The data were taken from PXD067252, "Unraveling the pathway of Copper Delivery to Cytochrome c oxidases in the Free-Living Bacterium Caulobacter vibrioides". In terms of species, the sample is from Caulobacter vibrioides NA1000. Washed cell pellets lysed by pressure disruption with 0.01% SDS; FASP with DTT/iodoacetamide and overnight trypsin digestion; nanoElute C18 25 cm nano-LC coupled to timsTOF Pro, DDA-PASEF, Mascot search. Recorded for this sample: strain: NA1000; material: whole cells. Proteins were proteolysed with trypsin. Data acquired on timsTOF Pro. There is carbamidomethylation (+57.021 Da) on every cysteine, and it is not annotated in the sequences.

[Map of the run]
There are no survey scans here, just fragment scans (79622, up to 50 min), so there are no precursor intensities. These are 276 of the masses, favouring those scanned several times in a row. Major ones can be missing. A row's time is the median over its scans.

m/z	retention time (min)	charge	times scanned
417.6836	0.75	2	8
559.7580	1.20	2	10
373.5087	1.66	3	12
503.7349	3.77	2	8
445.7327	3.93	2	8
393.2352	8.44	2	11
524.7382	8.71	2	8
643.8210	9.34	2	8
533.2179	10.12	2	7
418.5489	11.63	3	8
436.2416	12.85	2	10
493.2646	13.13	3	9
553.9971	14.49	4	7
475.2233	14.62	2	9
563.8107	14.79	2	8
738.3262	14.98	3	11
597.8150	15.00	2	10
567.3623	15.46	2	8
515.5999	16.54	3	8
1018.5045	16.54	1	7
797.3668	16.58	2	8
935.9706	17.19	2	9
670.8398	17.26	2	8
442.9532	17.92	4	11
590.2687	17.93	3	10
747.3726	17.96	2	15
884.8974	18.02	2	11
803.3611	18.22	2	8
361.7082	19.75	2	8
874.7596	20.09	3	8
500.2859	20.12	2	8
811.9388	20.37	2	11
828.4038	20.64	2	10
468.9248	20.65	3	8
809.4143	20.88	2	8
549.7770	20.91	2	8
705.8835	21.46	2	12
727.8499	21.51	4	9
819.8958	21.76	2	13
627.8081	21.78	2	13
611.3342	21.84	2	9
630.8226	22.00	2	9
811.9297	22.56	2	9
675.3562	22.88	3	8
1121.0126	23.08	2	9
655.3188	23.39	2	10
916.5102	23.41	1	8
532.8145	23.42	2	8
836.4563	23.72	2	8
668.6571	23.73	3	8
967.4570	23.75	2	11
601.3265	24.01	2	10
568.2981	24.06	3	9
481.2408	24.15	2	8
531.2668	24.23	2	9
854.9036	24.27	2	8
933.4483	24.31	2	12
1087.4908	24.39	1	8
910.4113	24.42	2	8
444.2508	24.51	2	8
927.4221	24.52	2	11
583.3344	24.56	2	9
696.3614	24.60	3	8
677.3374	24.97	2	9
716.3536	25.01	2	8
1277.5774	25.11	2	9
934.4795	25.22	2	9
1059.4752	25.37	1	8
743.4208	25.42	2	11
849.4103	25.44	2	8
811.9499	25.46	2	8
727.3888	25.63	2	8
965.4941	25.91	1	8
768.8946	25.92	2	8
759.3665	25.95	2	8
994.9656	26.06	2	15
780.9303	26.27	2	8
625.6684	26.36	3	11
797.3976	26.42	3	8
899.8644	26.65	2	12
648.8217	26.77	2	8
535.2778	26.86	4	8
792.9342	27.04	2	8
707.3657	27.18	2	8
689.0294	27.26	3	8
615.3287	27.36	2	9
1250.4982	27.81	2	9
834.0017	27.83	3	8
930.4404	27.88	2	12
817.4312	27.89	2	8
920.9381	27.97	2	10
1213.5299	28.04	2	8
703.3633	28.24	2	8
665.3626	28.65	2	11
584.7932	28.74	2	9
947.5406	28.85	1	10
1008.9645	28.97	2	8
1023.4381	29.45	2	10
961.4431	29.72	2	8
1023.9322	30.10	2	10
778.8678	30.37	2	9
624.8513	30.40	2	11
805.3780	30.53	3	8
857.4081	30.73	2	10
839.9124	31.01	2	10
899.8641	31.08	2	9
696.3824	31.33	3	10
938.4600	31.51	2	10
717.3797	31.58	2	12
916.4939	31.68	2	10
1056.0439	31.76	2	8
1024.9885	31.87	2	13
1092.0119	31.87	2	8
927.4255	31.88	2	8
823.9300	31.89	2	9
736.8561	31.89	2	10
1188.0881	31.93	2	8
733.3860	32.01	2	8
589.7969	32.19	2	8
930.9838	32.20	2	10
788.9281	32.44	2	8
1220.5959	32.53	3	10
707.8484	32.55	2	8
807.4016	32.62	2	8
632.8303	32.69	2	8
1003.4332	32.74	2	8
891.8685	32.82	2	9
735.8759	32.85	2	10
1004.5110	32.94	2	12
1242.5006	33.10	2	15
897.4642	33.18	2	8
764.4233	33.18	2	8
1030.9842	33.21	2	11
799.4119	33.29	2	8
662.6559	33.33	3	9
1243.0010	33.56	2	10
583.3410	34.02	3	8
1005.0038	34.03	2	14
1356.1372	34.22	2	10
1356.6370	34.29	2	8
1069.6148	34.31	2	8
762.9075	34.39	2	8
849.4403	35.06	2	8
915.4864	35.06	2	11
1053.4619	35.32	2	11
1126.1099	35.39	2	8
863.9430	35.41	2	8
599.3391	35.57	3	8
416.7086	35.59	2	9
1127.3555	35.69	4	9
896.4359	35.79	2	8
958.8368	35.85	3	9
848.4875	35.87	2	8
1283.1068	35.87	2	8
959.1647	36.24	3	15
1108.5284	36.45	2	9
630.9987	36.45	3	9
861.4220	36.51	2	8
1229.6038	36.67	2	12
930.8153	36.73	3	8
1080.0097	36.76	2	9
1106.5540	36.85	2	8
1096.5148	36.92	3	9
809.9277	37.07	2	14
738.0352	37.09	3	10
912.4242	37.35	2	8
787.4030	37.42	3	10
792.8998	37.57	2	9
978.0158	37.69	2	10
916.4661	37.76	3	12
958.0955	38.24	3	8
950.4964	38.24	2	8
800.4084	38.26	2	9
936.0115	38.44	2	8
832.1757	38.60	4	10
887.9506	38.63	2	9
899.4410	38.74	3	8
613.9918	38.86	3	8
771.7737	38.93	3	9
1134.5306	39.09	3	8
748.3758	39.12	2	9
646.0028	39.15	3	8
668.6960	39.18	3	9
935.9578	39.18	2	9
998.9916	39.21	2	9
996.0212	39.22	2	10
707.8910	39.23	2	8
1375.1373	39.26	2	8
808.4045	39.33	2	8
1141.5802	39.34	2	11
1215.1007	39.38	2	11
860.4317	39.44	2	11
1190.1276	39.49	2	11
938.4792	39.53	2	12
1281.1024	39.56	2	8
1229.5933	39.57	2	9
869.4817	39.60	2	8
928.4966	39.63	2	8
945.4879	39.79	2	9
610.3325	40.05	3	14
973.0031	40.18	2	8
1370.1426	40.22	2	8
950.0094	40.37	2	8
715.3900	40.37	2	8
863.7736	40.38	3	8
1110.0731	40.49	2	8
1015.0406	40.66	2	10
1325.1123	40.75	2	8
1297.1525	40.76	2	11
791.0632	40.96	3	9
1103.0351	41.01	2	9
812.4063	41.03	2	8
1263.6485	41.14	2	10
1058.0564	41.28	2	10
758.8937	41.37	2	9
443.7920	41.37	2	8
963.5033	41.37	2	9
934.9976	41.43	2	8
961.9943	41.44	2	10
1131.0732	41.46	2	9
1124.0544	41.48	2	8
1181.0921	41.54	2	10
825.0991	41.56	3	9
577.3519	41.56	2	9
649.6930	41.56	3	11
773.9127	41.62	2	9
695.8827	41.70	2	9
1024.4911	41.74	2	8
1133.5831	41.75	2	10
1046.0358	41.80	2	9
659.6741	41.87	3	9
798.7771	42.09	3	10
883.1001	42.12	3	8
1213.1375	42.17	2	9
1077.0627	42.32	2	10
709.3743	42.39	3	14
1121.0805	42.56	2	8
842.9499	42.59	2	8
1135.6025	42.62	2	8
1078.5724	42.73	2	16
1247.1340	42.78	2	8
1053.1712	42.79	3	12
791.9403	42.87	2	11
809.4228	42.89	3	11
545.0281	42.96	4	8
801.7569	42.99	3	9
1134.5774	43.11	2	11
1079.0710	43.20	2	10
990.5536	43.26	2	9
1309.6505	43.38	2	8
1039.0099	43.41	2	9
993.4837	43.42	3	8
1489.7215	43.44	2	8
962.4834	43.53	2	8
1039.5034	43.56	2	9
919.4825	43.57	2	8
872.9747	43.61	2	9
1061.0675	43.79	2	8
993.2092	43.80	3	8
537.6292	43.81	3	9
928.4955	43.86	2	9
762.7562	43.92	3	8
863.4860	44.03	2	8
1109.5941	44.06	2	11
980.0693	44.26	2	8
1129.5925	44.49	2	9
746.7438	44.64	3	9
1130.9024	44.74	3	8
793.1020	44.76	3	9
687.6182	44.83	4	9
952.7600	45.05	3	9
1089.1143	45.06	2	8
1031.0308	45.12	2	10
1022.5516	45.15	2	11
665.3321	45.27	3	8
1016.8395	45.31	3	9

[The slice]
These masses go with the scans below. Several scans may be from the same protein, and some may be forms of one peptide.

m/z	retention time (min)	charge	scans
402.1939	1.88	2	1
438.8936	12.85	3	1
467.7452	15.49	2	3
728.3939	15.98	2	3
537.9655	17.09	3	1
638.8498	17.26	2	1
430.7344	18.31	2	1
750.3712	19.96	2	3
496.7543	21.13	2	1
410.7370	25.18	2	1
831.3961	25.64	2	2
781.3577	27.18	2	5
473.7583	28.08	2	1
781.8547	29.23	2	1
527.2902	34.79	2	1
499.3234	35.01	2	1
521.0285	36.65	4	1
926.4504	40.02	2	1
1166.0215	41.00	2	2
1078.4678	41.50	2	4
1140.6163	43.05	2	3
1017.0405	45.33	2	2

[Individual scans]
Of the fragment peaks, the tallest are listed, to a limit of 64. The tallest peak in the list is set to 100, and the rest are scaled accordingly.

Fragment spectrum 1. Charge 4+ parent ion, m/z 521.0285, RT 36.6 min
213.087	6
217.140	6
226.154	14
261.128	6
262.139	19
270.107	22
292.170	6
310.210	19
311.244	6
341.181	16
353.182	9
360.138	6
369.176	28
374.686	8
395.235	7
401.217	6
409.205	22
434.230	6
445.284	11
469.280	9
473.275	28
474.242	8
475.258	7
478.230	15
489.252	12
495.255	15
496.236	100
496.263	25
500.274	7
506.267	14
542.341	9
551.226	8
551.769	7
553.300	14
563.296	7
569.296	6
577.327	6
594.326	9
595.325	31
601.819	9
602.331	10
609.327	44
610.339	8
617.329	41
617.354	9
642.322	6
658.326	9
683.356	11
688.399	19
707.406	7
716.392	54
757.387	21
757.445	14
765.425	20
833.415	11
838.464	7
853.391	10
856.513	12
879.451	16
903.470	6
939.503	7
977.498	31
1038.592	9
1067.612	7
Top hit: DYKPIVYPKPDGVISFDK
Estimated probability: 0.99
Annotated peaks: [(213.09, "internal PD"), (226.15, "internal KP"), (262.14, "y2"), (270.11, "internal PDG"), (310.21, "internal PIV"), (341.18, "internal KPD"), (369.18, "internal PDGV"), (409.21, "y3"), (473.28, "internal PIVY"), (478.23, "y4-H2O"), (489.25, "y9²⁺"), (495.26, "internal PKPDG"), (496.24, "y4"), (553.30, "y10²⁺"), (569.30, "internal PDGVIS"), (594.33, "internal PKPDGV"), (601.82, "y11²⁺"), (609.33, "y5"), (617.33, "b5"), (683.36, "y12²⁺"), (688.40, "a6"), (716.39, "b6"), (765.43, "y7"), (879.45, "b7"), (977.50, "y9")]

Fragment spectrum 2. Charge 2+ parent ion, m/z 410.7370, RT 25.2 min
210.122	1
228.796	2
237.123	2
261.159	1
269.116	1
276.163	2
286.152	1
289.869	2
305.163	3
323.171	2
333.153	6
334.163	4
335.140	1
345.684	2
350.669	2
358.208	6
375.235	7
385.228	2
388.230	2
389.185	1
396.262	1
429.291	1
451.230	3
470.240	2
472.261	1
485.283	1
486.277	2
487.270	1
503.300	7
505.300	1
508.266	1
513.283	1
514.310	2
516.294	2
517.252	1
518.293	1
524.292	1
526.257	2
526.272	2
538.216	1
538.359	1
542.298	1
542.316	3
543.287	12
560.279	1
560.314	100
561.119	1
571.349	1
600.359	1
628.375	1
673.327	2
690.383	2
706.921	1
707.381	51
Top hit: LFGQVTR
Estimated probability: 0.99
Annotated peaks: [(261.16, "b2"), (276.16, "y2"), (333.15, "internal FGQ"), (345.68, "y6-NH3²⁺"), (358.21, "y3-NH3"), (375.24, "y3"), (485.28, "y4-H2O"), (503.30, "y4"), (542.30, "y5-H2O"), (543.29, "y5-NH3"), (560.31, "y5"), (707.38, "y6")]

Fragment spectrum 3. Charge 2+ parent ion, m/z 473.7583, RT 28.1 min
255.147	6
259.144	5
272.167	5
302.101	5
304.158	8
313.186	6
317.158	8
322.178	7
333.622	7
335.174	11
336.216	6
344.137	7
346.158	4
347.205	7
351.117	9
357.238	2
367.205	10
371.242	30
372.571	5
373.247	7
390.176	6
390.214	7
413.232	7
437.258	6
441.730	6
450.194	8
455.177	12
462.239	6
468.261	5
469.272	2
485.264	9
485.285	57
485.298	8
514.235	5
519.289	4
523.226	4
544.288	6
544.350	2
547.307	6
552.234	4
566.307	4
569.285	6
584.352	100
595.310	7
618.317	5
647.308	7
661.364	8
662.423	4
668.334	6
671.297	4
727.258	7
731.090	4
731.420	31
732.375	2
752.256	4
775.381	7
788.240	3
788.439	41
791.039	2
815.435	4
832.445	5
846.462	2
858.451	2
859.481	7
Top hit: SAGFVNVPR
Estimated probability: 0.99
Annotated peaks: [(255.15, "y2-NH3"), (272.17, "y2"), (313.19, "internal VNV"), (371.24, "y3"), (462.24, "b5"), (468.26, "y4-NH3"), (485.29, "y4"), (584.35, "y5"), (731.42, "y6"), (788.44, "y7"), (859.48, "y8")]

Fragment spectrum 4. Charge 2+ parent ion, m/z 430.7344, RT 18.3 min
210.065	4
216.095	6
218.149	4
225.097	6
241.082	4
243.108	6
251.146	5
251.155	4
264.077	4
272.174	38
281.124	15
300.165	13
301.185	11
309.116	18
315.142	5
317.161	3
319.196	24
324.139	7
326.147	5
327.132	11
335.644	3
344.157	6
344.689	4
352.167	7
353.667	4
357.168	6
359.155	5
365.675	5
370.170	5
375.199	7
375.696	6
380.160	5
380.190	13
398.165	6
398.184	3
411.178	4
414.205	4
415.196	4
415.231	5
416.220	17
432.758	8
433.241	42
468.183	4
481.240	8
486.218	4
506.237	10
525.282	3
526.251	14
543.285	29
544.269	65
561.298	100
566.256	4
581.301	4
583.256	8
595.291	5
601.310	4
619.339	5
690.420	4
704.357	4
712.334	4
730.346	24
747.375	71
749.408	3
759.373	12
Top hit: LWQNTAK
Estimated probability: 0.99
Annotated peaks: [(216.10, "internal NT"), (218.15, "y2"), (243.11, "internal QN"), (272.17, "a2"), (301.19, "y3-H2O"), (315.14, "internal WQ"), (319.20, "y3"), (326.15, "internal QNT-H2O"), (344.16, "internal QNT"), (365.68, "y6-NH3²⁺"), (415.23, "y4-H2O"), (433.24, "y4"), (543.29, "y5-H2O"), (544.27, "y5-NH3"), (561.30, "y5"), (730.35, "y6-NH3"), (747.38, "y6")]

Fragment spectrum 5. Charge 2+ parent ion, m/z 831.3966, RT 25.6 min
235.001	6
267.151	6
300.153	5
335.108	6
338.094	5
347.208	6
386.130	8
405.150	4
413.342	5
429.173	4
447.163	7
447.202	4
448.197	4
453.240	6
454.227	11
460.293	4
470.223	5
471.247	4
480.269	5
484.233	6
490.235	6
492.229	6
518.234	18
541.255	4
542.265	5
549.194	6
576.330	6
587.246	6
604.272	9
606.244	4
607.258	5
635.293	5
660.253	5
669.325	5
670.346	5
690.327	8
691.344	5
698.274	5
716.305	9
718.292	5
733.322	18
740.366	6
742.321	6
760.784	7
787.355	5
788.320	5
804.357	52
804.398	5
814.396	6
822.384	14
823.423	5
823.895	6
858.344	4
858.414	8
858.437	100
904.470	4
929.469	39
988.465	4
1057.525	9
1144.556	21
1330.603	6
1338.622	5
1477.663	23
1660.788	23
Top hit: ALM(ox)DASQAPADDIATR
Estimated probability: 0.99
Annotated peaks: [(347.21, "y3"), (429.17, "b4-H2O"), (460.29, "y4"), (490.24, "a5"), (518.23, "b5"), (587.25, "b6-H2O"), (669.33, "b7-CH4SO"), (716.31, "b7-NH3"), (733.32, "b7"), (787.36, "y15-NH3²⁺"), (804.36, "b8"), (822.38, "parent-H2O²⁺"), (858.44, "y8"), (929.47, "y9"), (1057.53, "y10"), (1144.56, "y11"), (1330.60, "y13"), (1477.66, "y14")]

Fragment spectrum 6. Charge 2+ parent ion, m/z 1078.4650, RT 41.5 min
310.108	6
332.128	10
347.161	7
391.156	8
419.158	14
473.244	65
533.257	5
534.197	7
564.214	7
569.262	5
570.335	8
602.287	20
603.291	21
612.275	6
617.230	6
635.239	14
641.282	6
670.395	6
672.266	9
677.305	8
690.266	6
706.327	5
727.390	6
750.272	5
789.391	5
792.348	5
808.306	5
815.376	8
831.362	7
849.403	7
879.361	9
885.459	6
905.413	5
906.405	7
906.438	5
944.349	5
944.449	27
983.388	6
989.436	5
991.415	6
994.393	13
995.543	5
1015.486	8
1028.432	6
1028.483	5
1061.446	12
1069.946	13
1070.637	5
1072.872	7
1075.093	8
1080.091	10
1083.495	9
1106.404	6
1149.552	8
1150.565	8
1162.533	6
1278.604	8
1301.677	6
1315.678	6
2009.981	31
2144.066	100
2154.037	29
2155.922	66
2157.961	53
Top hit: SAMEESMLDFAENVEPNSR
Estimated probability: 0.90
Annotated peaks: [(332.13, "internal AME"), (419.16, "b4"), (473.24, "y4"), (602.29, "y5"), (617.23, "b6-H2O"), (635.24, "b6"), (879.36, "b8"), (944.45, "y8"), (994.39, "b9"), (1015.49, "y9"), (1069.95, "parent-NH3²⁺"), (1162.53, "y10"), (2155.92, "parent")]

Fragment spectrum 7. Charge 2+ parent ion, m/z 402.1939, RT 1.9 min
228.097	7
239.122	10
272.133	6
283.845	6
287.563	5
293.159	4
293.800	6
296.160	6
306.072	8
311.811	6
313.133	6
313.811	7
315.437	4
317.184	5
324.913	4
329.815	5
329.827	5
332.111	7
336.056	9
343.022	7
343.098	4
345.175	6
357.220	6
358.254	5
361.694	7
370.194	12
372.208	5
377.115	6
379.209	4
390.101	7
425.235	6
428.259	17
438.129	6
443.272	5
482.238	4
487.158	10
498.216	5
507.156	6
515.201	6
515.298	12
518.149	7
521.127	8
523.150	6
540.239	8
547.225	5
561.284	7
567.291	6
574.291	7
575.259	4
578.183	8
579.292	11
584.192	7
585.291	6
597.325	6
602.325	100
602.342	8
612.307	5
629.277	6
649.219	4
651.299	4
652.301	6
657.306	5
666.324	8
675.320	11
Top hit: HSSAVM(ox)R
Estimated probability: 0.90
Annotated peaks: [(370.19, "parent-CH4SO²⁺"), (428.26, "y4-CH4SO"), (482.24, "b5"), (561.28, "y5-H2O"), (579.29, "y5"), (602.33, "y6-CH4SO"), (629.28, "b6"), (666.32, "y6")]

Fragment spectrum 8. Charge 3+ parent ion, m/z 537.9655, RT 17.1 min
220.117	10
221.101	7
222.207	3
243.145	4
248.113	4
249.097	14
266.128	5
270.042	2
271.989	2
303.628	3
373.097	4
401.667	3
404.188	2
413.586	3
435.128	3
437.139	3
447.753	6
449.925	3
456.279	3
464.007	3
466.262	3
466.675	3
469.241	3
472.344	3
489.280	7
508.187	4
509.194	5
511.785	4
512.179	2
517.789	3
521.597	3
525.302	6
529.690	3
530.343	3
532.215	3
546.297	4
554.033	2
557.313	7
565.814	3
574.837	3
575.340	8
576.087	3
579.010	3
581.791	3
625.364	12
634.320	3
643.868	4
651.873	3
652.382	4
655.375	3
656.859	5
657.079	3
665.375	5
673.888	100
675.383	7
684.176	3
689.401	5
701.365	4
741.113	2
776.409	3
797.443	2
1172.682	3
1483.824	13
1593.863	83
Top hit: QHPTVRPHLEGGKR
Estimated probability: 0.90
Annotated peaks: [(243.15, "internal GGK"), (248.11, "b2-H2O"), (249.10, "b2-NH3"), (266.13, "b2"), (525.30, "y9²⁺"), (546.30, "y5"), (574.84, "y10²⁺"), (625.36, "y11²⁺"), (665.38, "y12-NH3²⁺"), (673.89, "y12²⁺"), (1483.82, "y13")]

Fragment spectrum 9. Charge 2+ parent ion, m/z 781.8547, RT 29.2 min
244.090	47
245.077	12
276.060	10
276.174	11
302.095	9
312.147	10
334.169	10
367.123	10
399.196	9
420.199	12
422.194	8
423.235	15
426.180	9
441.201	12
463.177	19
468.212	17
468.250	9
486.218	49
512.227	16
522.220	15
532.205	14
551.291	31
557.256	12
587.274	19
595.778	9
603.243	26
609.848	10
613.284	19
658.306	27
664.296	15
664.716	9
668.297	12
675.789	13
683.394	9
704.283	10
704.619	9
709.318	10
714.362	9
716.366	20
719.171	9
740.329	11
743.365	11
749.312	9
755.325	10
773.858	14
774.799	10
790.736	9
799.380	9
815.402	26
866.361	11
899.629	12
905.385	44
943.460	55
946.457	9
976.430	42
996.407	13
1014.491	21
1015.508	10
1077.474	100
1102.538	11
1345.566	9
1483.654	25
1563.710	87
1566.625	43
Top hit: AGDELTAYQ(deam)TSYDK
Estimated probability: 0.90
Annotated peaks: [(244.09, "b3"), (302.10, "internal GDE"), (468.21, "b5-H2O"), (486.22, "b5"), (512.23, "y4"), (587.27, "b6"), (595.78, "y10²⁺"), (613.28, "y5"), (658.31, "b7"), (905.39, "y7"), (976.43, "y8"), (1077.47, "y9")]

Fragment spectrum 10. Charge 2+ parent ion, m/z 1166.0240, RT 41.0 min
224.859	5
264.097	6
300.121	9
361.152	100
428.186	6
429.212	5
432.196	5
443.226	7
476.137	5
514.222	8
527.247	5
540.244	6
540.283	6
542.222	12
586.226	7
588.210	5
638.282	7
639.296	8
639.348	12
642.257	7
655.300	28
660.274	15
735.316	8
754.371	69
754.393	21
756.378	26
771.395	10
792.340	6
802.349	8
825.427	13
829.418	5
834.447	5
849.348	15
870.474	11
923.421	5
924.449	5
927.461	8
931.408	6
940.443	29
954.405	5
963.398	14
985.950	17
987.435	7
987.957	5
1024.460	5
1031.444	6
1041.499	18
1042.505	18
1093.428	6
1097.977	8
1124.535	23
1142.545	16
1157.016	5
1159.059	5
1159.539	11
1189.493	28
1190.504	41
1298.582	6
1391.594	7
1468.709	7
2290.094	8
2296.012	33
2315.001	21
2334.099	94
Top hit: DPSQNIVWTTPEGGGGPNYPNM
Estimated probability: 0.99
Annotated peaks: [(264.10, "y2"), (300.12, "b3"), (361.15, "y3"), (428.19, "b4"), (443.23, "internal SQNI"), (514.22, "a5"), (542.22, "b5"), (638.28, "b6-NH3"), (639.35, "internal PSQNIV"), (655.30, "b6"), (735.32, "y6"), (754.37, "b7"), (792.34, "y7"), (849.35, "y8"), (923.42, "b8-NH3"), (940.44, "b8"), (963.40, "y10"), (1024.46, "b9-NH3"), (1041.50, "b9"), (1042.51, "b9 M+1"), (1124.54, "b10-H2O"), (1142.55, "b10"), (1157.02, "parent-H2O²⁺"), (1189.49, "y12"), (1391.59, "y14")]

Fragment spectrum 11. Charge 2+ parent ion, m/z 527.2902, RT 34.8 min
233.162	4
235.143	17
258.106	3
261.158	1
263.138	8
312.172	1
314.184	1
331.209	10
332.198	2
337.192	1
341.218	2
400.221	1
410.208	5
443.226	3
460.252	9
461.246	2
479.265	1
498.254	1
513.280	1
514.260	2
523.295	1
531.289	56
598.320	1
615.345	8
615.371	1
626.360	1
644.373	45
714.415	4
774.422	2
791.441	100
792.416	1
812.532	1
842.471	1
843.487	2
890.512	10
Top hit: YVFIAEGVR
Estimated probability: 0.99
Annotated peaks: [(235.14, "a2"), (261.16, "internal FI"), (263.14, "b2"), (314.18, "y3-NH3"), (331.21, "y3"), (332.20, "internal FIA"), (410.21, "b3"), (443.23, "y4-NH3"), (460.25, "y4"), (513.28, "y5-H2O"), (514.26, "y5-NH3"), (523.30, "b4"), (531.29, "y5"), (626.36, "y6-H2O"), (644.37, "y6"), (774.42, "y7-NH3"), (791.44, "y7"), (890.51, "y8")]
Further peaks fit a co-eluting peptide: VLQVPTLER [z=2] - b3 341.22, y5 615.35, y6 714.42, y7 842.47

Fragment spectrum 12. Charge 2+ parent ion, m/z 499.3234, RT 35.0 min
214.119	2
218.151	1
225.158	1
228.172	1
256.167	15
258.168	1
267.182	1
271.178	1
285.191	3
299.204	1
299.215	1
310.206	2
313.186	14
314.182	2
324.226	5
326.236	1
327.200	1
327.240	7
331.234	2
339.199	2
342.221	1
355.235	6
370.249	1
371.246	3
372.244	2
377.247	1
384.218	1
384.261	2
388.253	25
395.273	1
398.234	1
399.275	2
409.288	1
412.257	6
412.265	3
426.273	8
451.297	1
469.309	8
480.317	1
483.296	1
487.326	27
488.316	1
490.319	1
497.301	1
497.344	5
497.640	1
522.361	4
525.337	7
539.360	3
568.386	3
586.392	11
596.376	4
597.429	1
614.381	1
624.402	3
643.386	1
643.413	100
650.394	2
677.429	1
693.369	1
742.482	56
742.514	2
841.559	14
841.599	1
Top hit: GVVVGVVGIAK
Estimated probability: 0.99
Annotated peaks: [(218.15, "y2"), (228.17, "a3"), (256.17, "b3"), (285.19, "y6-NH3²⁺"), (313.19, "internal GVVG"), (327.24, "a4"), (331.23, "y3"), (355.24, "b4"), (370.25, "y4-H2O"), (384.26, "a5"), (388.25, "y4"), (412.26, "b5"), (487.33, "y5"), (490.32, "parent-H2O²⁺"), (586.39, "y6"), (643.41, "y7"), (742.48, "y8"), (841.56, "y9")]

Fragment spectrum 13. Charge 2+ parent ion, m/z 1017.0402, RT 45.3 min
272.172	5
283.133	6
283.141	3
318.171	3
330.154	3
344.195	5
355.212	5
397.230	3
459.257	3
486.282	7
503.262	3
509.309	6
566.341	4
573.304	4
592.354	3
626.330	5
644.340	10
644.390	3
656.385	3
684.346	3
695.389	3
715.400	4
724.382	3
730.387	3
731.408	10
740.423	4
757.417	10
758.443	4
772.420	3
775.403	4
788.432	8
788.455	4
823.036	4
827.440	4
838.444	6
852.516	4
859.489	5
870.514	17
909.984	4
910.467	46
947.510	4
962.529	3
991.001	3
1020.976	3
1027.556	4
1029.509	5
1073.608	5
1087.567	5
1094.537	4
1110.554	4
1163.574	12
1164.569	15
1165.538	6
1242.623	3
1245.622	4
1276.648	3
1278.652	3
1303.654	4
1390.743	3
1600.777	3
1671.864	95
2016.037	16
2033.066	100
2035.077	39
Relative to scan 3, the neutral mass is about 1086.56 Da heavier. Shared peaks include that scan's y2, y6, y7 and y8.
Top hit: LTFPGGALIGCSAGFVNVPR
Estimated probability: 0.99
Annotated peaks: [(272.17, "y2"), (283.14, "internal PGGA"), (344.20, "b3-H2O"), (459.26, "b4"), (509.31, "internal PGGALI"), (573.30, "b6"), (626.33, "b7-H2O"), (644.34, "b7"), (731.41, "y6"), (757.42, "b8"), (788.43, "y7"), (827.44, "y17-H2O²⁺"), (859.49, "y8"), (870.51, "b9"), (909.98, "y18²⁺"), (1087.57, "b11"), (1163.57, "y11"), (1164.57, "y11 M+1"), (1245.62, "b13"), (1276.65, "y12"), (1671.86, "y17"), (2033.07, "parent")]

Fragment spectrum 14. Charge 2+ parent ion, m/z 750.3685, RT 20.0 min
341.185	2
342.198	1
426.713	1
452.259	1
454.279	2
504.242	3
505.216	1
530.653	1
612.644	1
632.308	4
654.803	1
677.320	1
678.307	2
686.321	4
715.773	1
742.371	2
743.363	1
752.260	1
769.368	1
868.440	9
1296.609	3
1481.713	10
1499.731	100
Top hit: KPDYQPGMELHGK
Estimated probability: 0.99
Annotated peaks: [(341.19, "b3"), (454.28, "y4"), (504.24, "b4"), (632.31, "b5"), (677.32, "b12²⁺"), (686.32, "y12²⁺"), (868.44, "y8"), (1296.61, "b11"), (1499.73, "parent")]

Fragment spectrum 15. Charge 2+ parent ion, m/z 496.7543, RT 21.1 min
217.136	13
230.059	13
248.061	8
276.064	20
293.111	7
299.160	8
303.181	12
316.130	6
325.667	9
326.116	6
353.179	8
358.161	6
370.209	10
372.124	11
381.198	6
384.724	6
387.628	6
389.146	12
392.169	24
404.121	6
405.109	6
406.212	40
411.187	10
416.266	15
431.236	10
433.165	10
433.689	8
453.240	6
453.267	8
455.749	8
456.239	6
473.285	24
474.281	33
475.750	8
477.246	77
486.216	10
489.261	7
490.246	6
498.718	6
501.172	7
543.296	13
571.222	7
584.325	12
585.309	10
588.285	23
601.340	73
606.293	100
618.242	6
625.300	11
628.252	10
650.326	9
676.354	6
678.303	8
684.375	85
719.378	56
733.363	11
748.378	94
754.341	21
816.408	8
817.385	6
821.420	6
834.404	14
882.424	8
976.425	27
Top hit: MIM(ox)QGLAGR
Estimated probability: 0.99
Annotated peaks: [(217.14, "a2"), (303.18, "y3"), (370.21, "internal QGLA"), (392.17, "b3"), (416.27, "y4"), (431.24, "y8²⁺"), (473.29, "y5"), (584.33, "y6-NH3"), (601.34, "y6"), (748.38, "y7")]
Further peaks fit a co-eluting peptide: CDLEAGMAK [z=2] - b2 276.06, y4 406.21, y6 606.29, y7 719.38, y8 834.40

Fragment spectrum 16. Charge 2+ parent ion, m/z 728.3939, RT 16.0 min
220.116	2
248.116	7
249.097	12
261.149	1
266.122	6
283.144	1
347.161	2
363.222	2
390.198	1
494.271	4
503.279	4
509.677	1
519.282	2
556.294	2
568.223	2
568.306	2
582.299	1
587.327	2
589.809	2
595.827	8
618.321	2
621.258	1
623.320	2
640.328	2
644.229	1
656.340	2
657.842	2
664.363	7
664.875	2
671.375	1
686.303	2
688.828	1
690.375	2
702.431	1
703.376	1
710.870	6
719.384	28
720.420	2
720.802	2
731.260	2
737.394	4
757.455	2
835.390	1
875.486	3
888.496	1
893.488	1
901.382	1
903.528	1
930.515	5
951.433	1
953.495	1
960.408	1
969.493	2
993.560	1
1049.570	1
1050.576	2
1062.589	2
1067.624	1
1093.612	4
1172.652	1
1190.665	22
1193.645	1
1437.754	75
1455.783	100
Against scan 8, this peptide measures about 156.10 Da lighter. Recurring here: that scan's b2. Shifted by that mass, divided by the ion's charge: that scan's y5 to 390.20 (y4 here), y12²⁺ to 595.83 (y11²⁺ here).
Top hit: QHPTVRPHLEGGK
Estimated probability: 0.99
Annotated peaks: [(248.12, "b2-H2O"), (249.10, "b2-NH3"), (266.12, "b2"), (390.20, "y4"), (503.28, "y5"), (587.33, "y11-NH3²⁺"), (589.81, "b10-NH3²⁺"), (595.83, "y11²⁺"), (618.32, "b11-NH3²⁺"), (623.32, "y6-NH3"), (640.33, "y6"), (664.36, "y12²⁺"), (719.38, "b6"), (737.39, "y7"), (875.49, "y8-H2O"), (893.49, "y8"), (953.50, "b8"), (1049.57, "b9-NH3"), (1050.58, "b9-NH3 M+1"), (1093.61, "y10"), (1172.65, "y11-H2O"), (1190.67, "y11")]

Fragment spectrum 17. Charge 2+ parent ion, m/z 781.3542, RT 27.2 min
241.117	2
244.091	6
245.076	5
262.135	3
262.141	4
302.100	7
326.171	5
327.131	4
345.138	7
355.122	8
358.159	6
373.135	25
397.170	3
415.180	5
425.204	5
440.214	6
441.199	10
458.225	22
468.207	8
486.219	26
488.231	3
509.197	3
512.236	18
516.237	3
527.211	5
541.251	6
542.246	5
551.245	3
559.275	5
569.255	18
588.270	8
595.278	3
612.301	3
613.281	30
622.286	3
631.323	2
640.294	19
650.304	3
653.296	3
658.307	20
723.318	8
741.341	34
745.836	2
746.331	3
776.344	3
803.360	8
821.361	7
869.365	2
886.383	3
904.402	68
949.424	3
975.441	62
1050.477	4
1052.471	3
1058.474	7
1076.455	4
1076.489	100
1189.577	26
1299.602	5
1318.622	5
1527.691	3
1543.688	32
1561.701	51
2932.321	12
Relative to scan 9, the neutral mass is about 1.00 Da lighter. The peaks in common include that scan's b3, b5, b7, y4 and y5. Moved by the same mass: that scan's y7 to 904.40, y8 to 975.44, y9 to 1076.49.
Top hit: AGDELTAYQTSYDK
Estimated probability: 0.99
Annotated peaks: [(244.09, "b3"), (245.08, "internal DE"), (262.14, "y2"), (302.10, "internal GDE"), (345.14, "a4"), (355.12, "b4-H2O"), (358.16, "internal DEL"), (373.14, "b4"), (415.18, "internal GDEL"), (425.20, "y3"), (458.23, "a5"), (468.21, "b5-H2O"), (486.22, "b5"), (488.23, "y8²⁺"), (512.24, "y4"), (569.26, "b6-H2O"), (595.28, "y5-H2O"), (613.28, "y5"), (640.29, "b7-H2O"), (658.31, "b7"), (741.34, "y6"), (745.84, "y13²⁺"), (746.33, "y13²⁺ M+1"), (803.36, "b8-H2O"), (821.36, "b8"), (886.38, "y7-H2O"), (904.40, "y7"), (949.42, "b9"), (975.44, "y8"), (1050.48, "b10"), (1058.47, "y9-H2O"), (1076.49, "y9"), (1189.58, "y10"), (1318.62, "y11"), (1561.70, "parent")]

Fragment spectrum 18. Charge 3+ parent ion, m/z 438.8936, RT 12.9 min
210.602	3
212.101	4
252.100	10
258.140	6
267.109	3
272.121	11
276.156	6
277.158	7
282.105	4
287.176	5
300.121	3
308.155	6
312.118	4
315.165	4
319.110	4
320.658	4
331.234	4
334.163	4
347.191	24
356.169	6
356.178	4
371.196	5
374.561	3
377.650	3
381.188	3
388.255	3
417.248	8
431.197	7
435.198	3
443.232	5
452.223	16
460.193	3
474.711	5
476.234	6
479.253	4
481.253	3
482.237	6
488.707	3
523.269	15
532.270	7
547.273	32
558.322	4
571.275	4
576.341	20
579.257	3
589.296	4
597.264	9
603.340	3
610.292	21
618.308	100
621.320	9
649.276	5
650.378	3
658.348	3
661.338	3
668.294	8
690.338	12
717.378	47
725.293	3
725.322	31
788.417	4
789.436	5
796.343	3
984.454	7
Top hit: HDKTDAASTGLAK
Estimated probability: 0.90
Annotated peaks: [(331.23, "y3"), (381.19, "b3"), (388.26, "y4"), (482.24, "b4"), (558.32, "y6-H2O"), (576.34, "y6"), (579.26, "b5-H2O"), (597.26, "b5"), (668.29, "b6")]

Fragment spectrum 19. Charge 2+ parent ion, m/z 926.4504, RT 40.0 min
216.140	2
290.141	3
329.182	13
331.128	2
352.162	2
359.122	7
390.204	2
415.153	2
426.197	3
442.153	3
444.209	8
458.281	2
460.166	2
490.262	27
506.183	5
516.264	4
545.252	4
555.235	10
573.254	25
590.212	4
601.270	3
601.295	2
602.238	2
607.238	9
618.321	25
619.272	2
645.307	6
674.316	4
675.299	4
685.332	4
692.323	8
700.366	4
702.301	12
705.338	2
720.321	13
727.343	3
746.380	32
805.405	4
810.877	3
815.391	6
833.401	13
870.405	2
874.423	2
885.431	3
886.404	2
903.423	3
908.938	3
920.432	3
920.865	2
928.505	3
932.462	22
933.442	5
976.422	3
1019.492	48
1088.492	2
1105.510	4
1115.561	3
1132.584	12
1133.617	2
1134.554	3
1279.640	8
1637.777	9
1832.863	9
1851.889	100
Top hit: LTNDEFLSWQQSIDR
Estimated probability: 0.99
Annotated peaks: [(290.14, "y2"), (329.18, "b3"), (331.13, "internal TND"), (359.12, "internal NDE"), (390.20, "internal EFL"), (426.20, "b4-H2O"), (444.21, "b4"), (460.17, "internal TNDE"), (490.26, "y4"), (555.24, "b5-H2O"), (573.25, "b5"), (601.30, "y5-NH3"), (618.32, "y5"), (692.32, "a6"), (702.30, "b6-H2O"), (720.32, "b6"), (746.38, "y6"), (805.41, "a7"), (810.88, "y13-NH3²⁺"), (815.39, "b7-H2O"), (833.40, "b7"), (903.42, "b8-NH3"), (920.43, "b8"), (932.46, "y7"), (1019.49, "y8"), (1088.49, "b9-H2O"), (1115.56, "y9-NH3"), (1132.58, "y9"), (1279.64, "y10"), (1637.78, "y13"), (1851.89, "parent")]

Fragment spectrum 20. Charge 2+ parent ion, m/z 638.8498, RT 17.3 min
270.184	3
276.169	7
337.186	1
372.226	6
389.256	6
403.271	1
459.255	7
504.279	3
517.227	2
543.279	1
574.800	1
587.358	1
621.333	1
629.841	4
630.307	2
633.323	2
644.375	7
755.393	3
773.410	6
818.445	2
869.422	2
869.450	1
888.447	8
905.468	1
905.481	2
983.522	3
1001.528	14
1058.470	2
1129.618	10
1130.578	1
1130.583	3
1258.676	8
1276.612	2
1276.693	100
Top hit: FKLDEGKSPQK
Estimated probability: 0.99
Annotated peaks: [(276.17, "b2"), (372.23, "y3"), (389.26, "b3"), (459.26, "y4"), (504.28, "b4"), (587.36, "y5"), (629.84, "parent-H2O²⁺"), (633.32, "b5"), (644.38, "y6"), (755.39, "y7-H2O"), (773.41, "y7"), (818.45, "b7"), (888.45, "y8"), (905.47, "b8"), (983.52, "y9-H2O"), (1001.53, "y9"), (1129.62, "y10"), (1130.58, "b10"), (1276.69, "parent")]

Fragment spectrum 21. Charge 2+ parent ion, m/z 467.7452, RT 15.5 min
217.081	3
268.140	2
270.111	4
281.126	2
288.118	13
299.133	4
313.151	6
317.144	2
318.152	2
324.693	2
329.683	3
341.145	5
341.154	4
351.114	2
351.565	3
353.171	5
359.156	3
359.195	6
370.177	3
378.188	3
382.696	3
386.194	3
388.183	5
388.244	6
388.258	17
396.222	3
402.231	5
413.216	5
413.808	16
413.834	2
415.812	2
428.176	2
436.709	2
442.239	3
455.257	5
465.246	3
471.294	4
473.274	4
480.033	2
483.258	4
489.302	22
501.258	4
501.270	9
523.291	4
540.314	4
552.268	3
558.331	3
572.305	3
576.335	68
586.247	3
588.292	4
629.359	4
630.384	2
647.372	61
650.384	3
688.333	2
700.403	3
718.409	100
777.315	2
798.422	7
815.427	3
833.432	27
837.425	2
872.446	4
Against scan 18, the neutral mass is about 380.18 Da lighter. Shared peaks include scan 18's y4 and y6. Shifted by that mass: that scan's b5 to 217.08 (b2 here), b6 to 288.12 (b3 here).
Top hit: TDAASTGLAK
Estimated probability: 0.99
Annotated peaks: [(217.08, "b2"), (270.11, "b3-H2O"), (288.12, "b3"), (317.14, "internal ASTG"), (341.15, "b4-H2O"), (359.16, "b4"), (388.26, "y4"), (428.18, "b5-H2O"), (471.29, "y5-H2O"), (489.30, "y5"), (576.34, "y6"), (586.25, "b7-H2O"), (629.36, "y7-H2O"), (647.37, "y7"), (700.40, "y8-H2O"), (718.41, "y8"), (815.43, "y9-H2O"), (833.43, "y9")]

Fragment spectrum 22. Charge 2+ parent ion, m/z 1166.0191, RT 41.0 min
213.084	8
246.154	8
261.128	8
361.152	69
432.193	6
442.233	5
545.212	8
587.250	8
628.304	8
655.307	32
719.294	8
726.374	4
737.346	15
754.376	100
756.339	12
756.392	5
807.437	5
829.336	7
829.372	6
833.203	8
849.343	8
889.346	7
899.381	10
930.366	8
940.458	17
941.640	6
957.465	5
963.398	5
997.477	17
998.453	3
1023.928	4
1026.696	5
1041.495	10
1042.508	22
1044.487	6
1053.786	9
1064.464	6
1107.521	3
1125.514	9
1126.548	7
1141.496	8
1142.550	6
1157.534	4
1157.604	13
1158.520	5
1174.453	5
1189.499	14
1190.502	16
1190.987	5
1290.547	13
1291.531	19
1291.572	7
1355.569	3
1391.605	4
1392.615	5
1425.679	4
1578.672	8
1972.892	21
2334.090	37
Same precursor as scan 10 and at about the same time. The peaks in common include that scan's b8, b9, b10, y3, y8, y10, y12 and y14.
Top hit: DPSQNIVWTTPEGGGGPNYPNM
Estimated probability: 0.90
Annotated peaks: [(213.08, "b2"), (361.15, "y3"), (655.31, "b6"), (737.35, "b7-NH3"), (754.38, "b7"), (849.34, "y8"), (889.35, "y9-NH3"), (940.46, "b8"), (963.40, "y10"), (1041.50, "b9"), (1125.51, "b10-NH3"), (1142.55, "b10"), (1189.50, "y12"), (1190.50, "y12 M+1"), (1290.55, "y13"), (1391.61, "y14"), (1392.62, "y14 M+1"), (1425.68, "b13")]

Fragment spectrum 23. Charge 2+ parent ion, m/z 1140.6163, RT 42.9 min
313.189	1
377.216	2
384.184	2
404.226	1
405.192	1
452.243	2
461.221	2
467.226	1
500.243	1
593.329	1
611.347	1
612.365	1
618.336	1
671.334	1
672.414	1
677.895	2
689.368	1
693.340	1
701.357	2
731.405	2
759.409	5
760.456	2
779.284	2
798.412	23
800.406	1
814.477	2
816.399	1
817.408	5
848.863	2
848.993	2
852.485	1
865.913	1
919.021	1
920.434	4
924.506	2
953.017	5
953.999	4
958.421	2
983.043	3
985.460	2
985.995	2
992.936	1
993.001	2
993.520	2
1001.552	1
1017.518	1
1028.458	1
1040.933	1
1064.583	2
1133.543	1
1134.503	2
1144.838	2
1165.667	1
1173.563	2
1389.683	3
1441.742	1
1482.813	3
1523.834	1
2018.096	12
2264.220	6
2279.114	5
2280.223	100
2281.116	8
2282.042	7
Top hit: YVIGPTGAPLTLADLPPAETQR
Estimated probability: 0.90
Annotated peaks: [(404.23, "y3"), (701.36, "y6"), (731.41, "a8"), (759.41, "b8"), (798.41, "y7"), (924.51, "y18²⁺"), (953.02, "y19²⁺"), (1165.67, "b12-H2O"), (1482.81, "b15"), (2018.10, "y20"), (2280.22, "parent")]

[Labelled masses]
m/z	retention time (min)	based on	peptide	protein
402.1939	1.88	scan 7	HSSAVM(ox)R	flaF
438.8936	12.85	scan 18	HDKTDAASTGLAK	fzeA
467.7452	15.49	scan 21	TDAASTGLAK	fzeA
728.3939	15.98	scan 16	QHPTVRPHLEGGK	fzeA
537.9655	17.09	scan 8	QHPTVRPHLEGGKR	fzeA
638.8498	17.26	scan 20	FKLDEGKSPQK	fzeA
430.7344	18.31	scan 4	LWQNTAK	Dehydrogenase with MaoC-like domain/dehydrogenase with MaoC-like domain (A0A0H3CE00)
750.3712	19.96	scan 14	KPDYQPGMELHGK	fzeA
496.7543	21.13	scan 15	MIM(ox)QGLAGR	flaF
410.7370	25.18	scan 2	LFGQVTR	flaF
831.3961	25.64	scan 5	ALM(ox)DASQAPADDIATR	flaF
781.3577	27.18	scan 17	AGDELTAYQTSYDK	fzeA
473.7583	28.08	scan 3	SAGFVNVPR	fzeA
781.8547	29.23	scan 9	AGDELTAYQ(deam)TSYDK	fzeA
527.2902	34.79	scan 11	YVFIAEGVR	fzeA
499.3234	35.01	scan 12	GVVVGVVGIAK	fzeA
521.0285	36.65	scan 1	DYKPIVYPKPDGVISFDK	fzeA
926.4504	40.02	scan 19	LTNDEFLSWQQSIDR	sciP
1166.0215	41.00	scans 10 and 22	DPSQNIVWTTPEGGGGPNYPNM	fzeA
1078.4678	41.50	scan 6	SAMEESMLDFAENVEPNSR	fdxB
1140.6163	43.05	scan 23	YVIGPTGAPLTLADLPPAETQR	sciP
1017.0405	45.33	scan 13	LTFPGGALIGCSAGFVNVPR	fzeA

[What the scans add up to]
- Scans 1, 3, 8, 9, 10, 11, 12, 13, 14, 16, 17, 18, 20, 21 and 22: 13 peptides of Electron transfer flavoprotein-ubiquinone oxidoreductase (fzeA, A0A0H3C7Z9). These scans cover residues 157-167, 172-193, 204-214, 287-300, 319-338, 365-378, 429-459 and 537-558 of its 558 residues.
- Scans 2, 5, 7 and 15: 4 peptides of Protein FlaF (flaF, P21295). These scans cover residues 5-27, 70-76 and 90-98 of its 102 residues.
- Scans 19 and 23: 2 peptides of CtrA inhibitory protein SciP (sciP, A0A0H3C507). These scans cover residues 14-35 and 64-78 of its 93 residues.